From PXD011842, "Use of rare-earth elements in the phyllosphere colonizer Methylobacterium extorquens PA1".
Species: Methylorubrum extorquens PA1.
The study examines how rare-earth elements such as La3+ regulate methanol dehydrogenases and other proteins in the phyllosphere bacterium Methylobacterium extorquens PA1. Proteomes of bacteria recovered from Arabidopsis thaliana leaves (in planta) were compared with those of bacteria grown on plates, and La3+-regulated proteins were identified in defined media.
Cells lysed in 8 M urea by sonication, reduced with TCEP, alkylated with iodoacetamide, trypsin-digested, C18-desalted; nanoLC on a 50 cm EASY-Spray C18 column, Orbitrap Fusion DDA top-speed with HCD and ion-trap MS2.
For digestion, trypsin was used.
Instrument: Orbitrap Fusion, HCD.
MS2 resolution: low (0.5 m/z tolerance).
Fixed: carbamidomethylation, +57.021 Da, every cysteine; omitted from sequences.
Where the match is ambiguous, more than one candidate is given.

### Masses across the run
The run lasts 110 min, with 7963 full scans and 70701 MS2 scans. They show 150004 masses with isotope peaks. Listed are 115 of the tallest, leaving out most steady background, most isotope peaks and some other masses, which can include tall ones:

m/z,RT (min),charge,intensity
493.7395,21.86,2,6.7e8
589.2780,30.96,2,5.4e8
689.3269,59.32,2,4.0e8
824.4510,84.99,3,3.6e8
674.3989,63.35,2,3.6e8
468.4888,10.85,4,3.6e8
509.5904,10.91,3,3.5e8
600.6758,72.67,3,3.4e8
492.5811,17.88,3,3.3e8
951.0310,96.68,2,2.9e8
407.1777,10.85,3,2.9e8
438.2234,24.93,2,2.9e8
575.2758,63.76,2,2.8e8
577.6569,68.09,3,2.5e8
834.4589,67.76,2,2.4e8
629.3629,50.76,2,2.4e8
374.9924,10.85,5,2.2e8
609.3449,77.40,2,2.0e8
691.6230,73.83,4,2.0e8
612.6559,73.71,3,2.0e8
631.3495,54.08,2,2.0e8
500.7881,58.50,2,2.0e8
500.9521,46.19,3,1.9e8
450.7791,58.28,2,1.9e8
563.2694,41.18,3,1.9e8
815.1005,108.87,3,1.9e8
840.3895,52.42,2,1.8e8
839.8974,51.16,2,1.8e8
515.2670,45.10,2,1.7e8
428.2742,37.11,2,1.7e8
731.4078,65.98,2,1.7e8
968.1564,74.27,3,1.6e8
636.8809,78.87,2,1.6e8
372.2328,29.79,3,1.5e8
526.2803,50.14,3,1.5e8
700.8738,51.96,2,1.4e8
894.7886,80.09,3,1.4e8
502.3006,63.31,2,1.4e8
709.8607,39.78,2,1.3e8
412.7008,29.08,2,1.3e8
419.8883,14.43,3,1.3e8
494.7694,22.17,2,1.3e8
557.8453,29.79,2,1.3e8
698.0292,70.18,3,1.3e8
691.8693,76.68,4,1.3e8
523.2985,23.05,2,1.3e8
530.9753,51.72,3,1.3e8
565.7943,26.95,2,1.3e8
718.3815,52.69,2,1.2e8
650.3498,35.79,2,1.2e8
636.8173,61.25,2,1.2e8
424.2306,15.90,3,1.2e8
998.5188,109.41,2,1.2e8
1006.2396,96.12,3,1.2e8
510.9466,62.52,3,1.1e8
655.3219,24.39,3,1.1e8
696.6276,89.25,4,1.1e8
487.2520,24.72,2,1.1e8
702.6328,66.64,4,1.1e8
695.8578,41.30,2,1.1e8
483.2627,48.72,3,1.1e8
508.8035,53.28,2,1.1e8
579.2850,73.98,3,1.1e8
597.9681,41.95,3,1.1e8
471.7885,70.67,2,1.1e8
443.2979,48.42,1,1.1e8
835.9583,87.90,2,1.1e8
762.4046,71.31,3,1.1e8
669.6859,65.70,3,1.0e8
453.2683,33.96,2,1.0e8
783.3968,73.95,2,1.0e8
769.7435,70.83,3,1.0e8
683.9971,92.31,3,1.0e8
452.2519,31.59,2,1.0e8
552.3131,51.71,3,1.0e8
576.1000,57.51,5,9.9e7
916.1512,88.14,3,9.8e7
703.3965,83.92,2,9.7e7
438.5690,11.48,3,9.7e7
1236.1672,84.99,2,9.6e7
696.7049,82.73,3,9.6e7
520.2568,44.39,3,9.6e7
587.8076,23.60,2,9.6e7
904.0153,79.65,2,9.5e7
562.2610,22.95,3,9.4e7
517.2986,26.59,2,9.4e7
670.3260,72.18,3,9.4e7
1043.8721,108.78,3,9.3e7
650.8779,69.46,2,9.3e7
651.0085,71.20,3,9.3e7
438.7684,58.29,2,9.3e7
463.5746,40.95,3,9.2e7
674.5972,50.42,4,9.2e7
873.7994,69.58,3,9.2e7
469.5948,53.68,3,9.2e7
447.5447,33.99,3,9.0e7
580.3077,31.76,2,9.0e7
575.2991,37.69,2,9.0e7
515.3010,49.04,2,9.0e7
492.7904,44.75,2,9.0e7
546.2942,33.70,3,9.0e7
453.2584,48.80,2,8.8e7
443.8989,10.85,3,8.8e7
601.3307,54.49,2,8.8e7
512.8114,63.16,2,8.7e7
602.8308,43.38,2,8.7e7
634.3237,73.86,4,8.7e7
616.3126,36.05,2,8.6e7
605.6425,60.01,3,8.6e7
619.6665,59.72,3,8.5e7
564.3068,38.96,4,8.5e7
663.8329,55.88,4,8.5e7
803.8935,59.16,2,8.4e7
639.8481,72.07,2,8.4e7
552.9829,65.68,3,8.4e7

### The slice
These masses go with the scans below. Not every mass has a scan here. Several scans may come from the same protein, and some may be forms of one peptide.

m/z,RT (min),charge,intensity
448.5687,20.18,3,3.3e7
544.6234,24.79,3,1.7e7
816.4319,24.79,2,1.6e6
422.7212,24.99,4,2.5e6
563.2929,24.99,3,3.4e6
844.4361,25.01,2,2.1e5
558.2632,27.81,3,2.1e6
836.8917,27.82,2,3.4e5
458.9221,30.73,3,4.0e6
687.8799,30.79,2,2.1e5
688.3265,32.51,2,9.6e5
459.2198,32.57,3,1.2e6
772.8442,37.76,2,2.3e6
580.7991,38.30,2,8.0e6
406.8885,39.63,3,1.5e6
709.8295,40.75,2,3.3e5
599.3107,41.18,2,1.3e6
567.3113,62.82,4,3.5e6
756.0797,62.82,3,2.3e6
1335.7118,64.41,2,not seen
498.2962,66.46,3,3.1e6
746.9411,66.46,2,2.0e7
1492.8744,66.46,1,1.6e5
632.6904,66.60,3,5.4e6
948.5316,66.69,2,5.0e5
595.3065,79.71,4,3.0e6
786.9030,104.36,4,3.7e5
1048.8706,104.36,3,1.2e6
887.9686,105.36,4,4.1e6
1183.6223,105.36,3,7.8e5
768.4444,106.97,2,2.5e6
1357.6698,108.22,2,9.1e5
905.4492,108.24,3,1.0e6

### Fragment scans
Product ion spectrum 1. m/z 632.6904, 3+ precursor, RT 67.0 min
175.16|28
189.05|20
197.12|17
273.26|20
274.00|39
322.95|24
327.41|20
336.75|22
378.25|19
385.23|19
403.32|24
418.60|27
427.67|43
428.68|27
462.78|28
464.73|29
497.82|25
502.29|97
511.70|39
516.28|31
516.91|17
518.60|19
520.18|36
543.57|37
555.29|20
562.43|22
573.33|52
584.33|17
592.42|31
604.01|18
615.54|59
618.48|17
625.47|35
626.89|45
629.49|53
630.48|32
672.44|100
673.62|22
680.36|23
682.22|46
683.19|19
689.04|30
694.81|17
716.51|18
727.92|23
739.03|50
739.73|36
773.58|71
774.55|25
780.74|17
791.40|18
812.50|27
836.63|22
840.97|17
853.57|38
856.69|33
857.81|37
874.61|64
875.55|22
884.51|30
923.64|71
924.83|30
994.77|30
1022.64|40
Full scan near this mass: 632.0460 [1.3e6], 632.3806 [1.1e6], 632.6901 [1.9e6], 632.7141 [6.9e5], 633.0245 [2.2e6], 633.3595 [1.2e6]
Peaks accounted for: 175.16 is y1, 189.05 is a2, 336.75 is b6 2+, 385.23 is b7 2+ or y3-H2O, 403.32 is y3, 502.29 is y4, 511.70 is b10 2+, 516.28 is y10 2+, 562.43 is b11 2+, 573.33 is b5, 604.01 is y12-H2O 2+, 615.54 is y5, 626.89 is parent-H2O 3+, 672.44 is b6, 673.62 is b6 M+1, 716.51 is y6, 773.58 is y7, 774.55 is y7 M+1, 840.97 is y16 2+, 874.61 is y8, 875.55 is y8 M+1, 923.64 is b9, 924.83 is b9 M+1, 1022.64 is b10
Candidate: DTSLRVPPGVTGTIVEVR
How sure: 99%
Protein: DNA-directed RNA polymerase subunit beta (rpoB, A9W8N8, Methylorubrum extorquens)

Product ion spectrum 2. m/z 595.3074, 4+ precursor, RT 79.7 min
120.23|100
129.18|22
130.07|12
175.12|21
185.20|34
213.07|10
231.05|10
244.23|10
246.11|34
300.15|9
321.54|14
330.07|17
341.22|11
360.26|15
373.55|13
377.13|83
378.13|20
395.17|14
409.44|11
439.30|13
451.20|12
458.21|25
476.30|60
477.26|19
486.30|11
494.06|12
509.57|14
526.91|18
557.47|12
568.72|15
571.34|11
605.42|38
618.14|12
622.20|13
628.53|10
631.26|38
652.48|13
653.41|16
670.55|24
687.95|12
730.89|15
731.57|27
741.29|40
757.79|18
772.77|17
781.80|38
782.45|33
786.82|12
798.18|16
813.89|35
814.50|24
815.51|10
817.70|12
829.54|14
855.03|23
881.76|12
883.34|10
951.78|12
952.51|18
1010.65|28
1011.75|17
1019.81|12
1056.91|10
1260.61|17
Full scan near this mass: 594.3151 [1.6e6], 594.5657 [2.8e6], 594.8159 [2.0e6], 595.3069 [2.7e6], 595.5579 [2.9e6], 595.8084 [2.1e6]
Peaks accounted for: 120.23 is imm F, 175.12 is y1, 185.20 is a2, 213.07 is b2, 246.11 is y2, 341.22 is b3, 360.26 is y3-NH3, 377.13 is y3, 378.13 is y3 M+1, 409.44 is b7 2+, 439.30 is b4-NH3, 458.21 is y4-H2O, 476.30 is y4, 477.26 is y4 M+1, 571.34 is b5, 605.42 is y5, 628.53 is b11 2+, 631.26 is y10 2+, 652.48 is b6-H2O, 653.41 is b6-NH3, 670.55 is b6, 730.89 is y12 2+, 781.80 is y13 2+, 813.89 is b14 2+, 855.03 is y14 2+, 1010.65 is y8 or y17-H2O 2+, 1019.81 is y17 2+, 1260.61 is y10
Candidate: IVKDDVFTSIHIEEFEVMAR
How sure: 99%
Protein: DNA-directed RNA polymerase subunit beta (rpoB, A9W8N8, Methylorubrum extorquens)

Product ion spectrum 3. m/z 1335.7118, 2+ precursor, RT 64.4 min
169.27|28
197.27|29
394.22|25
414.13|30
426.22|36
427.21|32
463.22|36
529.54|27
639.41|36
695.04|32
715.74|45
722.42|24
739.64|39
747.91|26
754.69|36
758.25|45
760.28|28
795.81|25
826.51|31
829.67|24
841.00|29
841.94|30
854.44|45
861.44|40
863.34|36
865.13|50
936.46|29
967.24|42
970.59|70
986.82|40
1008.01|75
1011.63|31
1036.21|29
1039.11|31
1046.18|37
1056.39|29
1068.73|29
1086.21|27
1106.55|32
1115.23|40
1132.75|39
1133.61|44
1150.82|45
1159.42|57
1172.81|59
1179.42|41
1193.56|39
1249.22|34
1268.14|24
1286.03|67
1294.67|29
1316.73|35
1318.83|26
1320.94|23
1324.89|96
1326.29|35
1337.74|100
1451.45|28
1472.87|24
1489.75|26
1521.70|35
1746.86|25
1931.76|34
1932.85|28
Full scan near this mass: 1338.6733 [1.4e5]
Peaks accounted for: 529.54 is y5, 715.74 is y7, 760.28 is y15 2+, 795.81 is b8, 1132.75 is b11-H2O, 1150.82 is b11, 1179.42 is y11, 1286.03 is y25 2+, 1318.83 is b13-H2O, 1326.29 is parent-H2O 2+, 1472.87 is b15-H2O
Candidate: VGEPVKKGEIIADGPSTEFGELALGR via the M+1 peak
How sure: 30%
Protein: DNA-directed RNA polymerase subunit beta (rpoB, A9W8N8, Methylorubrum extorquens), if the peptide is right

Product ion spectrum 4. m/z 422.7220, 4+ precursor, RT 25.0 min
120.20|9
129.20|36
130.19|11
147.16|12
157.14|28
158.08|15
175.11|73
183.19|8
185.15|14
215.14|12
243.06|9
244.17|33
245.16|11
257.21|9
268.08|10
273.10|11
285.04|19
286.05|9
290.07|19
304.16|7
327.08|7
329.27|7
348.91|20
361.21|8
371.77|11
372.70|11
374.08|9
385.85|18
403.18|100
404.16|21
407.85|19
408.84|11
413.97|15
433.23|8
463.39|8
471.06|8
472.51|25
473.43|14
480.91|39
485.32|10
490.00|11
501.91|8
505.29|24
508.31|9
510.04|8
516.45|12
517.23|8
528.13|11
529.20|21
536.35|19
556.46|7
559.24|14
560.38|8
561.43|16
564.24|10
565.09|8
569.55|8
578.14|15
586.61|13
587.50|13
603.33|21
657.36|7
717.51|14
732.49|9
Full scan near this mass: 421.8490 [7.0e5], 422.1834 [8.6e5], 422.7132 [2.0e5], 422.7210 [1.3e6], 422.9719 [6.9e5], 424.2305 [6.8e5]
Peaks accounted for: 175.11 is y1, 185.15 is b2, 273.10 is y2-NH3, 290.07 is y2, 403.18 is y3, 404.16 is y3 M+1, 407.85 is b7 2+, 463.39 is b8-H2O 2+, 472.51 is b8 2+, 516.45 is y4, 536.35 is b9 2+, 556.46 is a5
Candidate: LAKDRDDEQTILDR
How sure: 99%
Protein: DNA-directed RNA polymerase subunit beta (rpoB, A9W8N8, Methylorubrum extorquens)

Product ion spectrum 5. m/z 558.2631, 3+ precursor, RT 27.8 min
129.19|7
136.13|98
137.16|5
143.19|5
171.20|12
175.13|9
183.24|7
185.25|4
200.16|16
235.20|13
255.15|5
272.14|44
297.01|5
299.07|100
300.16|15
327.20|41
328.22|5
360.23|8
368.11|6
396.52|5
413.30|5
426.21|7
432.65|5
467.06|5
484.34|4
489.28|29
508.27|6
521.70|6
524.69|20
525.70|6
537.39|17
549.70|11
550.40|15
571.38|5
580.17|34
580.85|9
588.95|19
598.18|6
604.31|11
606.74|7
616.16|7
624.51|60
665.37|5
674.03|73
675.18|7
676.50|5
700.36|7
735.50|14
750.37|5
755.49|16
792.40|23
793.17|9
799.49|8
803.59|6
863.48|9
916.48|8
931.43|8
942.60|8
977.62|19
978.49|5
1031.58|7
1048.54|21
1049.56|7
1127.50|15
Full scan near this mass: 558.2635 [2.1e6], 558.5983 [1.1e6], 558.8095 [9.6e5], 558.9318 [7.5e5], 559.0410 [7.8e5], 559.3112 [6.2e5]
Peaks accounted for: 129.19 is y1-H2O, 136.13 is imm Y, 299.07 is a2, 327.20 is b2, 360.23 is y3, 426.21 is b3, 489.28 is y4, 524.69 is y10 2+, 588.95 is y11 2+, 604.31 is y5, 624.51 is y12 2+, 674.03 is y13 2+, 735.50 is y6, 792.40 is y7, 863.48 is y8, 977.62 is y9, 978.49 is y9 M+1, 1048.54 is y10, 1049.56 is y10 M+1
Candidate: YYVAQANAGMDEGRK
How sure: 99%
Protein: DNA-directed RNA polymerase subunit beta (rpoB, A9W8N8, Methylorubrum extorquens)

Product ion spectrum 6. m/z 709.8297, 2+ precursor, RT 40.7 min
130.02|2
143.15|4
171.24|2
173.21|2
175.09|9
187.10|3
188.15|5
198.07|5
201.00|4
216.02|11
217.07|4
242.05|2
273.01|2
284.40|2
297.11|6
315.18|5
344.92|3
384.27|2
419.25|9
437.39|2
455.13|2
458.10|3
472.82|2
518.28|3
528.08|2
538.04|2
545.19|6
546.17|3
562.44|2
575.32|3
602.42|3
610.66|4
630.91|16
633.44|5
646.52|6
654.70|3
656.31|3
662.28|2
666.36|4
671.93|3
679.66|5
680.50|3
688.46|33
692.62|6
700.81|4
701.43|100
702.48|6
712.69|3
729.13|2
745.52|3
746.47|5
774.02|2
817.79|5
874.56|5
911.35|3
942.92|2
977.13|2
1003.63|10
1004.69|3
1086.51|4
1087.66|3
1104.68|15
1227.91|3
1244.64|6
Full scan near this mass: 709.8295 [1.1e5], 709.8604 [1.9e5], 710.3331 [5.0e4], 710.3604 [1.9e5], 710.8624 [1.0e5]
Peaks accounted for: 175.09 is y1, 297.11 is b2-H2O, 315.18 is b2, 545.19 is b4, 546.17 is b4 M+1, 630.91 is y10 2+, 656.31 is b5-H2O, 745.52 is y6, 874.56 is y7, 1086.51 is y9-H2O, 1104.68 is y9, 1244.64 is b10
Candidate: [+43.0058]-DRDDEQTILDR
How sure: 85%
Protein: DNA-directed RNA polymerase subunit beta (rpoB, A9W8N8, Methylorubrum extorquens)

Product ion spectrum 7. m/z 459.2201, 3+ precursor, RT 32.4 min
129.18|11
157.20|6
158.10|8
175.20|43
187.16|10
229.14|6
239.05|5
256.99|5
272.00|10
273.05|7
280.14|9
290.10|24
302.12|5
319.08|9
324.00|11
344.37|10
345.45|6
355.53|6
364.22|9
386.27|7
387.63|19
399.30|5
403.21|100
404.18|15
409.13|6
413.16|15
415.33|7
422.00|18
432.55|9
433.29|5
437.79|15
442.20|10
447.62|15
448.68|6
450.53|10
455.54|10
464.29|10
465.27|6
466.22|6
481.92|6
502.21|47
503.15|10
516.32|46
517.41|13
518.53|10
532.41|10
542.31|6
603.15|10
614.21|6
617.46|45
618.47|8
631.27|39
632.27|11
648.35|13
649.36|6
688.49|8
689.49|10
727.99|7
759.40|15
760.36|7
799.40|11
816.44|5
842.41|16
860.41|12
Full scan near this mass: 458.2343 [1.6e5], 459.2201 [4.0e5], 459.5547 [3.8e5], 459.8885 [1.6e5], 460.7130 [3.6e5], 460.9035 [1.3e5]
Against scan 4, the neutral mass is about 312.22 Da lighter. The peaks in common include that scan's y1, y2, y3 and y4.
Peaks accounted for: 157.20 is y1-H2O, 158.10 is y1-NH3, 175.20 is y1, 290.10 is y2, 386.27 is y3-NH3, 403.21 is y3, 404.18 is y3 M+1, 437.79 is y7 2+, 502.21 is b4, 503.15 is b4 M+1, 516.32 is y4, 517.41 is y4 M+1, 614.21 is b5-NH3, 617.46 is y5, 618.47 is y5 M+1, 631.27 is b5 or y10 2+, 759.40 is b6, 760.36 is b6 M+1, 842.41 is b7-H2O, 860.41 is b7
Candidate: DRDDEQTILDR
How sure: 99%
Protein: DNA-directed RNA polymerase subunit beta (rpoB, A9W8N8, Methylorubrum extorquens)

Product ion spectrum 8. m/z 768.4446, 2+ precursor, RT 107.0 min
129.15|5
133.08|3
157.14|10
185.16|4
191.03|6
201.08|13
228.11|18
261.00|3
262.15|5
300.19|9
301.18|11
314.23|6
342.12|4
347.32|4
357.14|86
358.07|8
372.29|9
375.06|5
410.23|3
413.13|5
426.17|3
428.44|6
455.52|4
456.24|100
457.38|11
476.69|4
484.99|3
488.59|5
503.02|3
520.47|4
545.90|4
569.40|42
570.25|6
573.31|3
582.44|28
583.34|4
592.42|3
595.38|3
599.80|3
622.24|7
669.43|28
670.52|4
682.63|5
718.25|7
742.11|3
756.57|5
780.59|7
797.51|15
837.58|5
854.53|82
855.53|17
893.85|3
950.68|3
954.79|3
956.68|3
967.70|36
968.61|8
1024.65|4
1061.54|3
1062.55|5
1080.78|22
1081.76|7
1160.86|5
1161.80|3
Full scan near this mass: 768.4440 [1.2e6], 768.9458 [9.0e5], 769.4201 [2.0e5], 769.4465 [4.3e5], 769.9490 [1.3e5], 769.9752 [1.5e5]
Peaks accounted for: 157.14 is b1, 228.11 is b2, 301.18 is y3, 357.14 is b3, 358.07 is b3 M+1, 372.29 is y4, 456.24 is b4, 457.38 is b4 M+1, 569.40 is b5, 570.25 is b5 M+1, 582.44 is y6, 583.34 is y6 M+1, 669.43 is y7, 670.52 is y7 M+1, 797.51 is y8, 837.58 is y9-NH3, 854.53 is y9, 855.53 is y9 M+1, 950.68 is y10-NH3, 967.70 is y10, 968.61 is y10 M+1, 1080.78 is y11, 1081.76 is y11 M+1
Candidate: [+43.0058]-LAEVLIGQSPIAGPK
How sure: 90%
Protein: DNA-directed RNA polymerase subunit beta (rpoB, A9W8N8, Methylorubrum extorquens)

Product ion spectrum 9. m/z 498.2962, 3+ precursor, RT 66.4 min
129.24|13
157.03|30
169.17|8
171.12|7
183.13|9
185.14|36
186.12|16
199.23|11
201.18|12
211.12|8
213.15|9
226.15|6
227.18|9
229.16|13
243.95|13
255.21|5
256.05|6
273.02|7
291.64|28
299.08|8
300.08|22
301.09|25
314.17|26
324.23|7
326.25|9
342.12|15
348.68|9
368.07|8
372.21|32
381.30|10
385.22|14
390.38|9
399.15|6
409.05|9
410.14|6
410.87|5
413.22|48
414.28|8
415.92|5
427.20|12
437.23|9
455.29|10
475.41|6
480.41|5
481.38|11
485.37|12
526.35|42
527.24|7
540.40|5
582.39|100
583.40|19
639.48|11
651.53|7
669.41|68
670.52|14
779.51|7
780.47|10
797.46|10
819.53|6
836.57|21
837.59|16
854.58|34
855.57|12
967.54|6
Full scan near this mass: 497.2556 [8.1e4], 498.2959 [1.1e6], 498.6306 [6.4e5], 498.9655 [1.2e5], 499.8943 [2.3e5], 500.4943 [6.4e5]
Relative to scan 8, this peptide measures about 43.01 Da lighter. Shared peaks include that scan's y3, y4, y6, y7, y8, y9 and y10. Shifted by that mass: that scan's b2 to 185.14, b3 to 314.17, b4 to 413.22, b5 to 526.35.
Peaks accounted for: 157.03 is a2, 185.14 is b2, 226.15 is y2-H2O, 227.18 is y2-NH3, 301.09 is y3, 314.17 is b3, 326.25 is y7-H2O 2+, 348.68 is b7 2+, 372.21 is y4, 385.22 is a4, 390.38 is y8-H2O 2+, 399.15 is y8 2+, 413.22 is b4, 414.28 is b4 M+1, 475.41 is y10-H2O 2+, 485.37 is y5, 526.35 is b5, 527.24 is b5 M+1, 582.39 is y6, 583.40 is y6 M+1, 639.48 is b6, 669.41 is y7, 670.52 is y7 M+1, 779.51 is y8-H2O, 780.47 is y8-NH3, 797.46 is y8, 854.58 is y9, 855.57 is y9 M+1, 967.54 is y10
Candidate: LAEVLIGQSPIAGPK
How sure: 99%
Protein: DNA-directed RNA polymerase subunit beta (rpoB, A9W8N8, Methylorubrum extorquens)

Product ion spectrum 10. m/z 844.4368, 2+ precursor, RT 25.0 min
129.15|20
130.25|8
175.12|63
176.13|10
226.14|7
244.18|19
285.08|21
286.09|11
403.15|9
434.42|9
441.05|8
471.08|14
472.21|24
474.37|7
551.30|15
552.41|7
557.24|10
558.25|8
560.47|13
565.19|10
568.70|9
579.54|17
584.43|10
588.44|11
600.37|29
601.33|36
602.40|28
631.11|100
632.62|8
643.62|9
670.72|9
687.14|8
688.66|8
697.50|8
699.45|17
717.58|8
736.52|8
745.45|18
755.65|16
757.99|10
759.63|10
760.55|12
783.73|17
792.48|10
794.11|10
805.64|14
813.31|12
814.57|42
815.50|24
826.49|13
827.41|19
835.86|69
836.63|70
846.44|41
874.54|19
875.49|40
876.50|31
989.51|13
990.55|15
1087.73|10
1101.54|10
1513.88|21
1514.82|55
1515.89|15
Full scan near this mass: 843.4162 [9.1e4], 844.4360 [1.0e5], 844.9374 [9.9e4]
Relative to scan 7, the neutral mass is about 312.22 Da heavier. Recurring here: that scan's y1 and y3. Shifted by that mass: scan 7's b4 to 814.57 (b7 here).
Peaks accounted for: 175.12 is y1, 403.15 is y3, 584.43 is b5, 600.37 is y5-NH3, 631.11 is y10 2+, 643.62 is b11 2+, 688.66 is y11 2+, 699.45 is b6, 745.45 is y6, 814.57 is b7, 815.50 is b7 M+1, 835.86 is parent-H2O 2+, 874.54 is y7, 989.51 is y8, 1513.88 is b13
Candidate: LAKDRDDEQTILDR
How sure: 99%
Protein: DNA-directed RNA polymerase subunit beta (rpoB, A9W8N8, Methylorubrum extorquens)

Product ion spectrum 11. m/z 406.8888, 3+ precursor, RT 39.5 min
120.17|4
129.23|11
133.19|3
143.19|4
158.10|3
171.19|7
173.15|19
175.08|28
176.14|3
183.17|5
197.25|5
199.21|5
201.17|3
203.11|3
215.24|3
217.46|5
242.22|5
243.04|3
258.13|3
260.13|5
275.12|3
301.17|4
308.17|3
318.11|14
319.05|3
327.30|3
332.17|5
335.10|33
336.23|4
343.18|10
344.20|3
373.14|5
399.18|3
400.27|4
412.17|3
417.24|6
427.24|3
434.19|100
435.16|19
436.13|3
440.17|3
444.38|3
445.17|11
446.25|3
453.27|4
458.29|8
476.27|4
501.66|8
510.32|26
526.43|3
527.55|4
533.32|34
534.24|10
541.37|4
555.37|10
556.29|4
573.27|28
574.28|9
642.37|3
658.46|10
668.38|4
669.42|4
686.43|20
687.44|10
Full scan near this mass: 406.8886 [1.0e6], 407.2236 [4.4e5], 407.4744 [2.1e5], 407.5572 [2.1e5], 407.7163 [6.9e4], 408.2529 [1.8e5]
Peaks accounted for: 158.10 is y1-NH3, 175.08 is y1, 242.22 is b2, 318.11 is y2-NH3, 335.10 is y2, 343.18 is b3, 434.19 is y3, 435.16 is y3 M+1, 458.29 is b4, 533.32 is y4, 534.24 is y4 M+1, 573.27 is b5, 574.28 is b5 M+1, 686.43 is b6, 687.44 is b6 M+1
Candidate: KLTDDLVVCR
How sure: 99%
Protein: DNA-directed RNA polymerase subunit beta (rpoB, A9W8N8, Methylorubrum extorquens)

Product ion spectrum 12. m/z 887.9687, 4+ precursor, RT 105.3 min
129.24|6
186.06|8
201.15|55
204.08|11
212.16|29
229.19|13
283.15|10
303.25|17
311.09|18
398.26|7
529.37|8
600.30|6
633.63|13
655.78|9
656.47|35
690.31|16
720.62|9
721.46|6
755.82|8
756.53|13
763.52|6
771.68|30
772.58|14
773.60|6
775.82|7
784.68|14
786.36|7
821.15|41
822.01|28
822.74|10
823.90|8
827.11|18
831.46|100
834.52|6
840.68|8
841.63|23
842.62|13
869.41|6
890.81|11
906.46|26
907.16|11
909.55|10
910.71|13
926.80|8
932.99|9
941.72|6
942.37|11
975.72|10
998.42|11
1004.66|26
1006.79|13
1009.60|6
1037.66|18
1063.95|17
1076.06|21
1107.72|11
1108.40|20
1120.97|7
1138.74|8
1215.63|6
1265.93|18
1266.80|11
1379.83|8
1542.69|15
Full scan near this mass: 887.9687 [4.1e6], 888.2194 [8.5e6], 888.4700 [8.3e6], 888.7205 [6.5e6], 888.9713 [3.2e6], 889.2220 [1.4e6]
Peaks accounted for: 129.24 is y1-H2O, 201.15 is a2, 204.08 is y2, 229.19 is b2, 303.25 is y3, 398.26 is y4-H2O, 529.37 is y5, 633.63 is y13 2+, 655.78 is b12 2+, 690.31 is y14 2+, 771.68 is y15 2+, 821.15 is y16 2+, 834.52 is b15 2+, 906.46 is y18 2+, 909.55 is y9, 941.72 is y19 2+, 1004.66 is b19 2+ or y29 3+, 1037.66 is y30 3+, 1063.95 is y21 2+, 1107.72 is y32 3+, 1265.93 is y13, 1266.80 is y13 M+1
Candidate: DIPNVSEEALKNLDEAGIVYIGAEVHAGDILVGK
How sure: 99%
Protein: DNA-directed RNA polymerase subunit beta (rpoB, A9W8N8, Methylorubrum extorquens)

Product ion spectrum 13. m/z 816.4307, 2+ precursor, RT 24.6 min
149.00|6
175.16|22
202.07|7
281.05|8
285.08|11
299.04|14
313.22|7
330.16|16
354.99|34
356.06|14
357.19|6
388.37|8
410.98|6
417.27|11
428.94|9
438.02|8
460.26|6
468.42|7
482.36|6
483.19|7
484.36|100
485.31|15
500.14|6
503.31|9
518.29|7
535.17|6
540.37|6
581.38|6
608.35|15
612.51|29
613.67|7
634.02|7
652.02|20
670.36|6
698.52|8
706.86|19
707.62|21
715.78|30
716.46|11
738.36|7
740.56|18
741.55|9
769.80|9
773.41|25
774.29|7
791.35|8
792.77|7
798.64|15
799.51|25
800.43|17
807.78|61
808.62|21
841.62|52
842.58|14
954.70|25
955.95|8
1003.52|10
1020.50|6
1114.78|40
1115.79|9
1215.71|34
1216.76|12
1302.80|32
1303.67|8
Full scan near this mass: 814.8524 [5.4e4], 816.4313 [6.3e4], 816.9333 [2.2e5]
Peaks accounted for: 175.16 is y1, 202.07 is b2, 313.22 is b3-NH3, 330.16 is b3, 417.27 is b4, 484.36 is y4, 485.31 is y4 M+1, 500.14 is b5-H2O, 518.29 is b5, 608.35 is y10 2+, 612.51 is y5, 613.67 is y5 M+1, 652.02 is y11 2+, 715.78 is y12 2+, 740.56 is y6, 741.55 is y6 M+1, 773.41 is b7-H2O, 791.35 is b7, 807.78 is parent-H2O 2+, 841.62 is y7, 842.58 is y7 M+1, 954.70 is y8, 1003.52 is b9-NH3, 1020.50 is b9, 1114.78 is y9, 1115.79 is y9 M+1, 1215.71 is y10, 1216.76 is y10 M+1, 1302.80 is y11, 1303.67 is y11 M+1
Candidate: SNQSTCITQKPLVR
How sure: 99%
Protein: DNA-directed RNA polymerase subunit beta (rpoB, A9W8N8, Methylorubrum extorquens)

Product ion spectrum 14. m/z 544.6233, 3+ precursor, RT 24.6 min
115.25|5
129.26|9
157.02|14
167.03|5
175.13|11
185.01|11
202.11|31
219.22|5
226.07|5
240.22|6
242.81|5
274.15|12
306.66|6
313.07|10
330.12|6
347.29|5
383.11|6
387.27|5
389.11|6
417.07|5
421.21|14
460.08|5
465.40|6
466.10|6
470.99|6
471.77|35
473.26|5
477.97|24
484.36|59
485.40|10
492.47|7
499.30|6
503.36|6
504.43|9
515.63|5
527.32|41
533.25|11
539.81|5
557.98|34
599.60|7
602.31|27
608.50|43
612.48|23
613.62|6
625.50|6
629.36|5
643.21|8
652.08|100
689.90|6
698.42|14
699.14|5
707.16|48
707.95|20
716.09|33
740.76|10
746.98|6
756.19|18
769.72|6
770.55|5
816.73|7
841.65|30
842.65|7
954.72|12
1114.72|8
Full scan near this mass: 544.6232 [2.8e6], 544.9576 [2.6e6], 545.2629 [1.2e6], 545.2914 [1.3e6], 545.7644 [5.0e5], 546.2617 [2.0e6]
Same neutral mass as scan 13, at another charge and at about the same time. Shared peaks include scan 13's y5, y6, y7, y8, y9, y10 2+, y11 2+ and y12 2+.
Peaks accounted for: 175.13 is y1, 185.01 is b2-NH3, 202.11 is b2, 242.81 is y4 2+, 274.15 is y2, 313.07 is b3-NH3 or y8-H2O 3+, 330.12 is b3, 387.27 is y3, 417.07 is b4, 421.21 is y7 2+, 477.97 is y8 2+ or y12 3+, 484.36 is y4, 485.40 is y4 M+1, 557.98 is y9 2+, 608.50 is y10 2+, 612.48 is y5, 613.62 is y5 M+1, 643.21 is y11-H2O 2+ or y11-NH3 2+, 652.08 is y11 2+, 707.16 is y12-H2O 2+, 716.09 is y12 2+, 740.76 is y6, 841.65 is y7, 842.65 is y7 M+1, 954.72 is y8, 1114.72 is y9
Candidate: SNQSTCITQKPLVR
How sure: 99%
Protein: DNA-directed RNA polymerase subunit beta (rpoB, A9W8N8, Methylorubrum extorquens)

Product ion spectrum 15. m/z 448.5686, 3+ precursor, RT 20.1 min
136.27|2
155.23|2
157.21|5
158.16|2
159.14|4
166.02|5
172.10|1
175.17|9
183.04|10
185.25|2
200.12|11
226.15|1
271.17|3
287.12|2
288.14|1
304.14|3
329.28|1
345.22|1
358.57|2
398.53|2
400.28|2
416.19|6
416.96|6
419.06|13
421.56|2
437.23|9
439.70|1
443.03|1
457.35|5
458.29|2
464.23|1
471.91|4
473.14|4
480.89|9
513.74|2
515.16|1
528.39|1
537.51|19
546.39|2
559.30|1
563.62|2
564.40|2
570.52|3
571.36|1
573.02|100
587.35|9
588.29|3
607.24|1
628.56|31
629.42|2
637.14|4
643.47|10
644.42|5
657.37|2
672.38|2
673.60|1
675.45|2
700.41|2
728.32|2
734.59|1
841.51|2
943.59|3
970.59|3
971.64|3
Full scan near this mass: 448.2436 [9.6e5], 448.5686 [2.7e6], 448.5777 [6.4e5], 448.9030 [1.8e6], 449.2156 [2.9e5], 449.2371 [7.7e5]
Peaks accounted for: 157.21 is y1-H2O, 175.17 is y1, 183.04 is b2-NH3, 200.12 is b2, 271.17 is b3, 304.14 is y2, 416.19 is y6 2+, 419.06 is y10-H2O 3+, 480.89 is y7 2+, 537.51 is y8 2+, 573.02 is y9 2+, 637.14 is y10 2+, 675.45 is y5
Candidate: AQAIEREEIER
How sure: 99%
Protein: DNA-directed RNA polymerase subunit beta (rpoB, A9W8N8, Methylorubrum extorquens)

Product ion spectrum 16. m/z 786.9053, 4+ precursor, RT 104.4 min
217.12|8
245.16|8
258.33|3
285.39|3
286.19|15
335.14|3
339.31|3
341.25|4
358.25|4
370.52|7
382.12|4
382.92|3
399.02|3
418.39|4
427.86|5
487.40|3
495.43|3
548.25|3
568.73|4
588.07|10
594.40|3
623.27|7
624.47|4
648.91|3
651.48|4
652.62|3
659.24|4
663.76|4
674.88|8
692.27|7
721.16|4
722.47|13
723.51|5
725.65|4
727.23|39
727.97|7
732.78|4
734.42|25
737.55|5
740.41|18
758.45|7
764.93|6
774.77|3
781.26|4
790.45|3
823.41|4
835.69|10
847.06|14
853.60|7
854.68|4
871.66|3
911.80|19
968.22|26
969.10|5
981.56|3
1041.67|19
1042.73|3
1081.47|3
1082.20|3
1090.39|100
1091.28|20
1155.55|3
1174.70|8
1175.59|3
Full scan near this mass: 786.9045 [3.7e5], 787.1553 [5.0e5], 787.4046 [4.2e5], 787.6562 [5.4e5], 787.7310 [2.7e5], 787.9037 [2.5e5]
Peaks accounted for: 286.19 is y2-NH3, 341.25 is b3, 548.25 is y4, 692.27 is y6, 722.47 is b8-H2O, 723.51 is b8-H2O M+1, 727.23 is b14 2+ or y19 3+, 740.41 is b8, 823.41 is y7, 847.06 is y15 2+, 853.60 is b9, 854.68 is b9 M+1, 911.80 is y16 2+, 968.22 is y17 2+, 1041.67 is y18 2+, 1090.39 is y19 2+
Candidate: QLVSVAAALIPFLENDDANRALMGSNMQR
How sure: 99%
Protein: DNA-directed RNA polymerase subunit beta (rpoB, A9W8N8, Methylorubrum extorquens)

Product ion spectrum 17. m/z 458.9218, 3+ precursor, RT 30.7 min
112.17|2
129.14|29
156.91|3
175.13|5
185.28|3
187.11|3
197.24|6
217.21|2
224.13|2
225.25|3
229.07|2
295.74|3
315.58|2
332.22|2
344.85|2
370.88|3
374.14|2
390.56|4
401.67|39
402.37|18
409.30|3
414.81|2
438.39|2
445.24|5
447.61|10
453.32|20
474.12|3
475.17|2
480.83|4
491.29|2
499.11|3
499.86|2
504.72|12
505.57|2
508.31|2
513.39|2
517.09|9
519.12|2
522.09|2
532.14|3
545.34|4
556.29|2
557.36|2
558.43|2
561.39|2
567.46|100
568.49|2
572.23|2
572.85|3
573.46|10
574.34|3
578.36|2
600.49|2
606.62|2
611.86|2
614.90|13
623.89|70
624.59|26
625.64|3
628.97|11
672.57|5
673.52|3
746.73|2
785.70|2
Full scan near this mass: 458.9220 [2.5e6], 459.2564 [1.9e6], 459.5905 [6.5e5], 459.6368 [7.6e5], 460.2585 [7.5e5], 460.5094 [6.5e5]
Relative to scan 11, the neutral mass is about 156.10 Da heavier. Shared peaks include scan 11's b5 and y1. Shifted by that mass: scan 11's y2 to 491.29 (y3 here).
Peaks accounted for: 175.13 is y1, 224.13 is b2-H2O, 401.67 is y6 2+, 453.32 is parent-H2O 3+, 491.29 is y3, 517.09 is y8 2+, 567.46 is y9 2+, 573.46 is b5, 574.34 is b5 M+1, 614.90 is y10-H2O 2+, 623.89 is y10 2+
Candidate: KLTDDLVVCRR
How sure: 99%
Protein: DNA-directed RNA polymerase subunit beta (rpoB, A9W8N8, Methylorubrum extorquens)

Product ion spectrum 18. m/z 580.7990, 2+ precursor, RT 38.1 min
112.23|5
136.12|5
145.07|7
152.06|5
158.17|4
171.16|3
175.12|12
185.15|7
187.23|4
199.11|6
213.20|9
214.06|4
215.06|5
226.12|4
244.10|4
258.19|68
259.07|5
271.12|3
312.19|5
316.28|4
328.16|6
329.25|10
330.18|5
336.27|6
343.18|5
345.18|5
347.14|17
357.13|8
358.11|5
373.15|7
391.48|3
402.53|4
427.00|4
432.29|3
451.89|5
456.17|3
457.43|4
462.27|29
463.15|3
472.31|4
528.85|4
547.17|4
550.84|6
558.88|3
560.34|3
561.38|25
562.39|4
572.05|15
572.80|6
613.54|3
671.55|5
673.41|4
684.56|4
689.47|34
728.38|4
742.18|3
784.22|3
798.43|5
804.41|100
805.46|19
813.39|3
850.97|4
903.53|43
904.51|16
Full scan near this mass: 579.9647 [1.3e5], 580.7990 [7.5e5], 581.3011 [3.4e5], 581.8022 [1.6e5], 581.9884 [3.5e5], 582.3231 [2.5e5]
Peaks accounted for: 145.07 is b2, 158.17 is y1-NH3, 175.12 is y1, 258.19 is b3, 329.25 is a4 or y3-H2O, 347.14 is y3, 462.27 is y4, 463.15 is y4 M+1, 472.31 is b5, 561.38 is y5, 562.39 is y5 M+1, 572.05 is parent-H2O 2+, 689.47 is y6, 804.41 is y7, 805.46 is y7 M+1, 903.53 is y8, 904.51 is y8 M+1
Candidate: SGIVDQVDATR
How sure: 99%
Protein: DNA-directed RNA polymerase subunit beta (rpoB, A9W8N8, Methylorubrum extorquens)

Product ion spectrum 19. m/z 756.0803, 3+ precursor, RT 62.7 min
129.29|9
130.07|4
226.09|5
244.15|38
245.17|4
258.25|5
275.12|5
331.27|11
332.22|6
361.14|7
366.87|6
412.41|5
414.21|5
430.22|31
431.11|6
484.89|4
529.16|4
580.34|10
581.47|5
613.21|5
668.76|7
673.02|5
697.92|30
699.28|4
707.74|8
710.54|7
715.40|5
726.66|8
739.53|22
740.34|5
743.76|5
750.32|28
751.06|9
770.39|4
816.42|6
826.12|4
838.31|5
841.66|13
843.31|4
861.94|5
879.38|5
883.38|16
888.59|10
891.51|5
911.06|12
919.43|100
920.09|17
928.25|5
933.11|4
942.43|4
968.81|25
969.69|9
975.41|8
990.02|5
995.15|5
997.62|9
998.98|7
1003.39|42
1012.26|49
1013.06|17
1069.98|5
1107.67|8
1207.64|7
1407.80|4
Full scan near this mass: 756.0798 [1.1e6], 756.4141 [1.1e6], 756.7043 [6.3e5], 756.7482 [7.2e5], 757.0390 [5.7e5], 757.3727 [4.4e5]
Peaks accounted for: 129.29 is a1 or y1-H2O, 226.09 is y2-H2O, 244.15 is y2, 331.27 is y3, 414.21 is b4, 430.22 is y4, 431.11 is y4 M+1, 580.34 is y10 2+, 673.02 is b13-H2O 2+, 739.53 is b14 2+, 750.32 is parent-H2O 3+, 919.43 is b17 2+, 968.81 is b18 2+, 1003.39 is y9, 1012.26 is b19 2+, 1107.67 is b11
Candidate: RAGEVIVVAPDRVDLMDVSPK
How sure: 90%
Protein: DNA-directed RNA polymerase subunit beta (rpoB, A9W8N8, Methylorubrum extorquens)

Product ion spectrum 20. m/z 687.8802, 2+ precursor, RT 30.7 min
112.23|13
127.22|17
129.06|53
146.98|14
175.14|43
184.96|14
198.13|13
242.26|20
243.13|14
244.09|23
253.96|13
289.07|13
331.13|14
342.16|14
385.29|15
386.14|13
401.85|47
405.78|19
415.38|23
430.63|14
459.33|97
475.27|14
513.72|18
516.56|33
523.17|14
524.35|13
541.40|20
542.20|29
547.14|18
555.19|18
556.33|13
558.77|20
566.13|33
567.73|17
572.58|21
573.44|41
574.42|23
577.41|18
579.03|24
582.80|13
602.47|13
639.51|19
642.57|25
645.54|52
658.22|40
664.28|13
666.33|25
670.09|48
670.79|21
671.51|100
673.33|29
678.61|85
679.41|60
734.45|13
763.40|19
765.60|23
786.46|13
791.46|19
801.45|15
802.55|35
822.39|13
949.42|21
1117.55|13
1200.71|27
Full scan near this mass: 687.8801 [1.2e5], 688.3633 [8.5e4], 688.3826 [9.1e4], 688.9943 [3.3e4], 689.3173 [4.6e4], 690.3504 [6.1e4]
Same neutral mass as scan 17, at another charge and at about the same time. Recurring here: scan 17's b5, y1 and y6 2+.
Peaks accounted for: 175.14 is y1, 242.26 is b2, 331.13 is y2, 401.85 is y6 2+, 459.33 is y7 2+, 555.19 is b5-H2O, 573.44 is b5, 678.61 is parent-H2O 2+, 802.55 is y6, 1200.71 is b10
Candidate: KLTDDLVVCRR
How sure: 99%
Protein: DNA-directed RNA polymerase subunit beta (rpoB, A9W8N8, Methylorubrum extorquens)

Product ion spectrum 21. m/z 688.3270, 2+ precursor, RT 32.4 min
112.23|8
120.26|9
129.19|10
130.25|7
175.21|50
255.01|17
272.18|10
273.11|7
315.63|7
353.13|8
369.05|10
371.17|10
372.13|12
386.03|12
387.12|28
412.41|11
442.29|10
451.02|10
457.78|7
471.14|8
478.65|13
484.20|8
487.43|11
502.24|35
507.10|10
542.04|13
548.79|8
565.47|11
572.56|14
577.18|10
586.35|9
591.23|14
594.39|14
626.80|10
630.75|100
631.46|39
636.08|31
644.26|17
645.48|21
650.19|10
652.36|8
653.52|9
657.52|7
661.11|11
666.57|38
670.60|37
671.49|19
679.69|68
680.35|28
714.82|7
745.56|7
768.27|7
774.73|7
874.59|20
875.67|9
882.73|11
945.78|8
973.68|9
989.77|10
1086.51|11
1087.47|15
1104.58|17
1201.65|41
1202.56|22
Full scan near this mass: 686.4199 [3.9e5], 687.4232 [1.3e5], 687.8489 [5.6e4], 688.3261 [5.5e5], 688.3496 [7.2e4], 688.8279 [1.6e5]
Relative to scan 6, the neutral mass is about 43.01 Da lighter. The peaks in common include scan 6's y1, y6, y7, y9 and y10 2+. Moved by the same mass: scan 6's b2 to 272.18, b4 to 502.24, b10 to 1201.65.
Peaks accounted for: 175.21 is y1, 255.01 is b2-NH3, 272.18 is b2, 369.05 is b3-H2O, 387.12 is b3, 484.20 is b4-H2O, 502.24 is b4, 630.75 is y10 2+, 679.69 is parent-H2O 2+, 745.56 is y6, 874.59 is y7, 875.67 is y7 M+1, 973.68 is b8, 989.77 is y8, 1086.51 is b9, 1087.47 is y9-NH3, 1104.58 is y9, 1201.65 is b10, 1202.56 is b10 M+1
Candidate: DRDDEQTILDR
How sure: 99%
Protein: DNA-directed RNA polymerase subunit beta (rpoB, A9W8N8, Methylorubrum extorquens)

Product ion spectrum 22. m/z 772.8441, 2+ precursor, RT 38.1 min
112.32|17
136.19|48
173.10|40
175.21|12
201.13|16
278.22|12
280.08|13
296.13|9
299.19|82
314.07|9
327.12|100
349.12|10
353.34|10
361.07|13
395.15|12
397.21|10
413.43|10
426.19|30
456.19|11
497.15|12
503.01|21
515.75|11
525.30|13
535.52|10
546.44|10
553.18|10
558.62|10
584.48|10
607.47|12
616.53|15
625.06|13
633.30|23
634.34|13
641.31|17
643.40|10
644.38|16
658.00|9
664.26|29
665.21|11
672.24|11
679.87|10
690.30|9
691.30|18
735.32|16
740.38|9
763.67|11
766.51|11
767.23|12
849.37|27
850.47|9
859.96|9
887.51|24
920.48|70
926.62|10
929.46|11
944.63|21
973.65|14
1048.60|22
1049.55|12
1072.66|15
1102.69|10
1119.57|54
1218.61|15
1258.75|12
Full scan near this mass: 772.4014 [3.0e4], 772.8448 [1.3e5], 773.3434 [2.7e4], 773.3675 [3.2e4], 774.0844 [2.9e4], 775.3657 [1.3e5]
Relative to scan 5, the neutral mass is about 128.09 Da lighter. The peaks in common include scan 5's b2 and b3. Shifted by that mass: scan 5's y4 to 361.07 (y3 here), y7 to 664.26 (y6 here), y8 to 735.32 (y7 here), y9 to 849.37 (y8 here), y10 to 920.48 (y9 here).
Peaks accounted for: 175.21 is y1, 299.19 is a2, 327.12 is b2, 361.07 is y3, 426.19 is b3, 497.15 is b4, 664.26 is y6, 665.21 is y6 M+1, 691.30 is y13 2+, 735.32 is y7, 849.37 is y8, 850.47 is y8 M+1, 920.48 is y9, 1048.60 is y10, 1049.55 is y10 M+1, 1119.57 is y11, 1218.61 is y12
Candidate: YYVAQANAGMDEGR
How sure: 99%
Protein: DNA-directed RNA polymerase subunit beta (rpoB, A9W8N8, Methylorubrum extorquens)

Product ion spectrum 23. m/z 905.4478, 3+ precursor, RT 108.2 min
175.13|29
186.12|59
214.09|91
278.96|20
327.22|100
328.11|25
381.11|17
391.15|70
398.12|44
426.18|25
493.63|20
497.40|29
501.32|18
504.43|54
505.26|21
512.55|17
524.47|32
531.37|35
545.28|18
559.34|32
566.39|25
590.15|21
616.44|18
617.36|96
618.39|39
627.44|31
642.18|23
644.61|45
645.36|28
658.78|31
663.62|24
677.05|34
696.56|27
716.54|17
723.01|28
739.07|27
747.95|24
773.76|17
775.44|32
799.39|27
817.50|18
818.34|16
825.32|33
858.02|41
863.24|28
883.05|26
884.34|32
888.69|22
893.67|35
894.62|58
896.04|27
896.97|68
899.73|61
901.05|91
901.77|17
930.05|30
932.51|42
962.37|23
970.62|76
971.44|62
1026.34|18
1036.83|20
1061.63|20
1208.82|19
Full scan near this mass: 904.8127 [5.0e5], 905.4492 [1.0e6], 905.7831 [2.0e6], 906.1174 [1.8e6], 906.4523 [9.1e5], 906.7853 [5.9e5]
Peaks accounted for: 175.13 is y1, 186.12 is a2, 214.09 is b2, 327.22 is b3, 391.15 is y3, 426.18 is b4, 497.40 is b5, 504.43 is y4, 505.26 is y4 M+1, 531.37 is y9 2+, 616.44 is a6, 617.36 is y5, 618.39 is y5 M+1, 775.44 is b7, 799.39 is y7-H2O, 817.50 is y7, 883.05 is b15-H2O 2+, 899.73 is parent-H2O 3+, 932.51 is y8, 970.62 is y16 2+, 1061.63 is y9
Candidate: NVLVAFMPWNGYNFEDSILLSER
How sure: 99%
Protein: DNA-directed RNA polymerase subunit beta (rpoB, A9W8N8, Methylorubrum extorquens)

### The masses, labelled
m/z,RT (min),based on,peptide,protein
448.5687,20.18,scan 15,AQAIEREEIER,rpoB
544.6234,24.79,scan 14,SNQSTCITQKPLVR,rpoB
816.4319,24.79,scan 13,SNQSTCITQKPLVR,rpoB
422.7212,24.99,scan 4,LAKDRDDEQTILDR,rpoB
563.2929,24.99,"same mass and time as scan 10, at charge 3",LAKDRDDEQTILDR,rpoB
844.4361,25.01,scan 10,LAKDRDDEQTILDR,rpoB
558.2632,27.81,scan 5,YYVAQANAGMDEGRK,rpoB
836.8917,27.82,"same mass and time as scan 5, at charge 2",YYVAQANAGMDEGRK,rpoB
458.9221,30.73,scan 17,KLTDDLVVCRR,rpoB
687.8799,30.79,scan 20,KLTDDLVVCRR,rpoB
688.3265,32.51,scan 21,DRDDEQTILDR,rpoB
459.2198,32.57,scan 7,DRDDEQTILDR,rpoB
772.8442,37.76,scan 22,YYVAQANAGMDEGR,rpoB
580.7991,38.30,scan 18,SGIVDQVDATR,rpoB
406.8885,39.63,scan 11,KLTDDLVVCR,rpoB
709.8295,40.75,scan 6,[+43.0058]-DRDDEQTILDR,rpoB
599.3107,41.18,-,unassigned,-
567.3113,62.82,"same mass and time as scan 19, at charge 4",RAGEVIVVAPDRVDLMDVSPK,rpoB
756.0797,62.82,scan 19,RAGEVIVVAPDRVDLMDVSPK,rpoB
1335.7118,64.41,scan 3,VGEPVKKGEIIADGPSTEFGELALGR via the M+1 peak (only a guess),"rpoB, if the peptide is right"
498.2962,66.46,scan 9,LAEVLIGQSPIAGPK,rpoB
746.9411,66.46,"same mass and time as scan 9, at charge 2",LAEVLIGQSPIAGPK,rpoB
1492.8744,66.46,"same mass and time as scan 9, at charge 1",LAEVLIGQSPIAGPK,rpoB
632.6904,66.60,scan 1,DTSLRVPPGVTGTIVEVR,rpoB
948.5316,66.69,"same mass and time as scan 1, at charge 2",DTSLRVPPGVTGTIVEVR,rpoB
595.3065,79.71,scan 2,IVKDDVFTSIHIEEFEVMAR,rpoB
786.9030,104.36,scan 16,QLVSVAAALIPFLENDDANRALMGSNMQR,rpoB
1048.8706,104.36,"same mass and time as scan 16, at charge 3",QLVSVAAALIPFLENDDANRALMGSNMQR,rpoB
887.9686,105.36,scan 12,DIPNVSEEALKNLDEAGIVYIGAEVHAGDILVGK,rpoB
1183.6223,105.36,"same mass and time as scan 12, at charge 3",DIPNVSEEALKNLDEAGIVYIGAEVHAGDILVGK,rpoB
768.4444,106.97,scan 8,[+43.0058]-LAEVLIGQSPIAGPK,rpoB
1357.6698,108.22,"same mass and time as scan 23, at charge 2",NVLVAFMPWNGYNFEDSILLSER,rpoB
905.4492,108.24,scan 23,NVLVAFMPWNGYNFEDSILLSER,rpoB

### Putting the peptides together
- Scans 1, 2, 4, 5, 6, 7, 8, 9, 10, 11, 12, 13, 14, 15, 16, 17, 18, 19, 20, 21, 22 and 23: 16 peptides of DNA-directed RNA polymerase subunit beta (rpoB, A9W8N8, Methylorubrum extorquens). These scans cover residues 622-695, 729-739, 766-779, 806-848, 860-893, 922-939, 952-976 and 982-996 of its 1376 residues. Scan 3 may belong here too.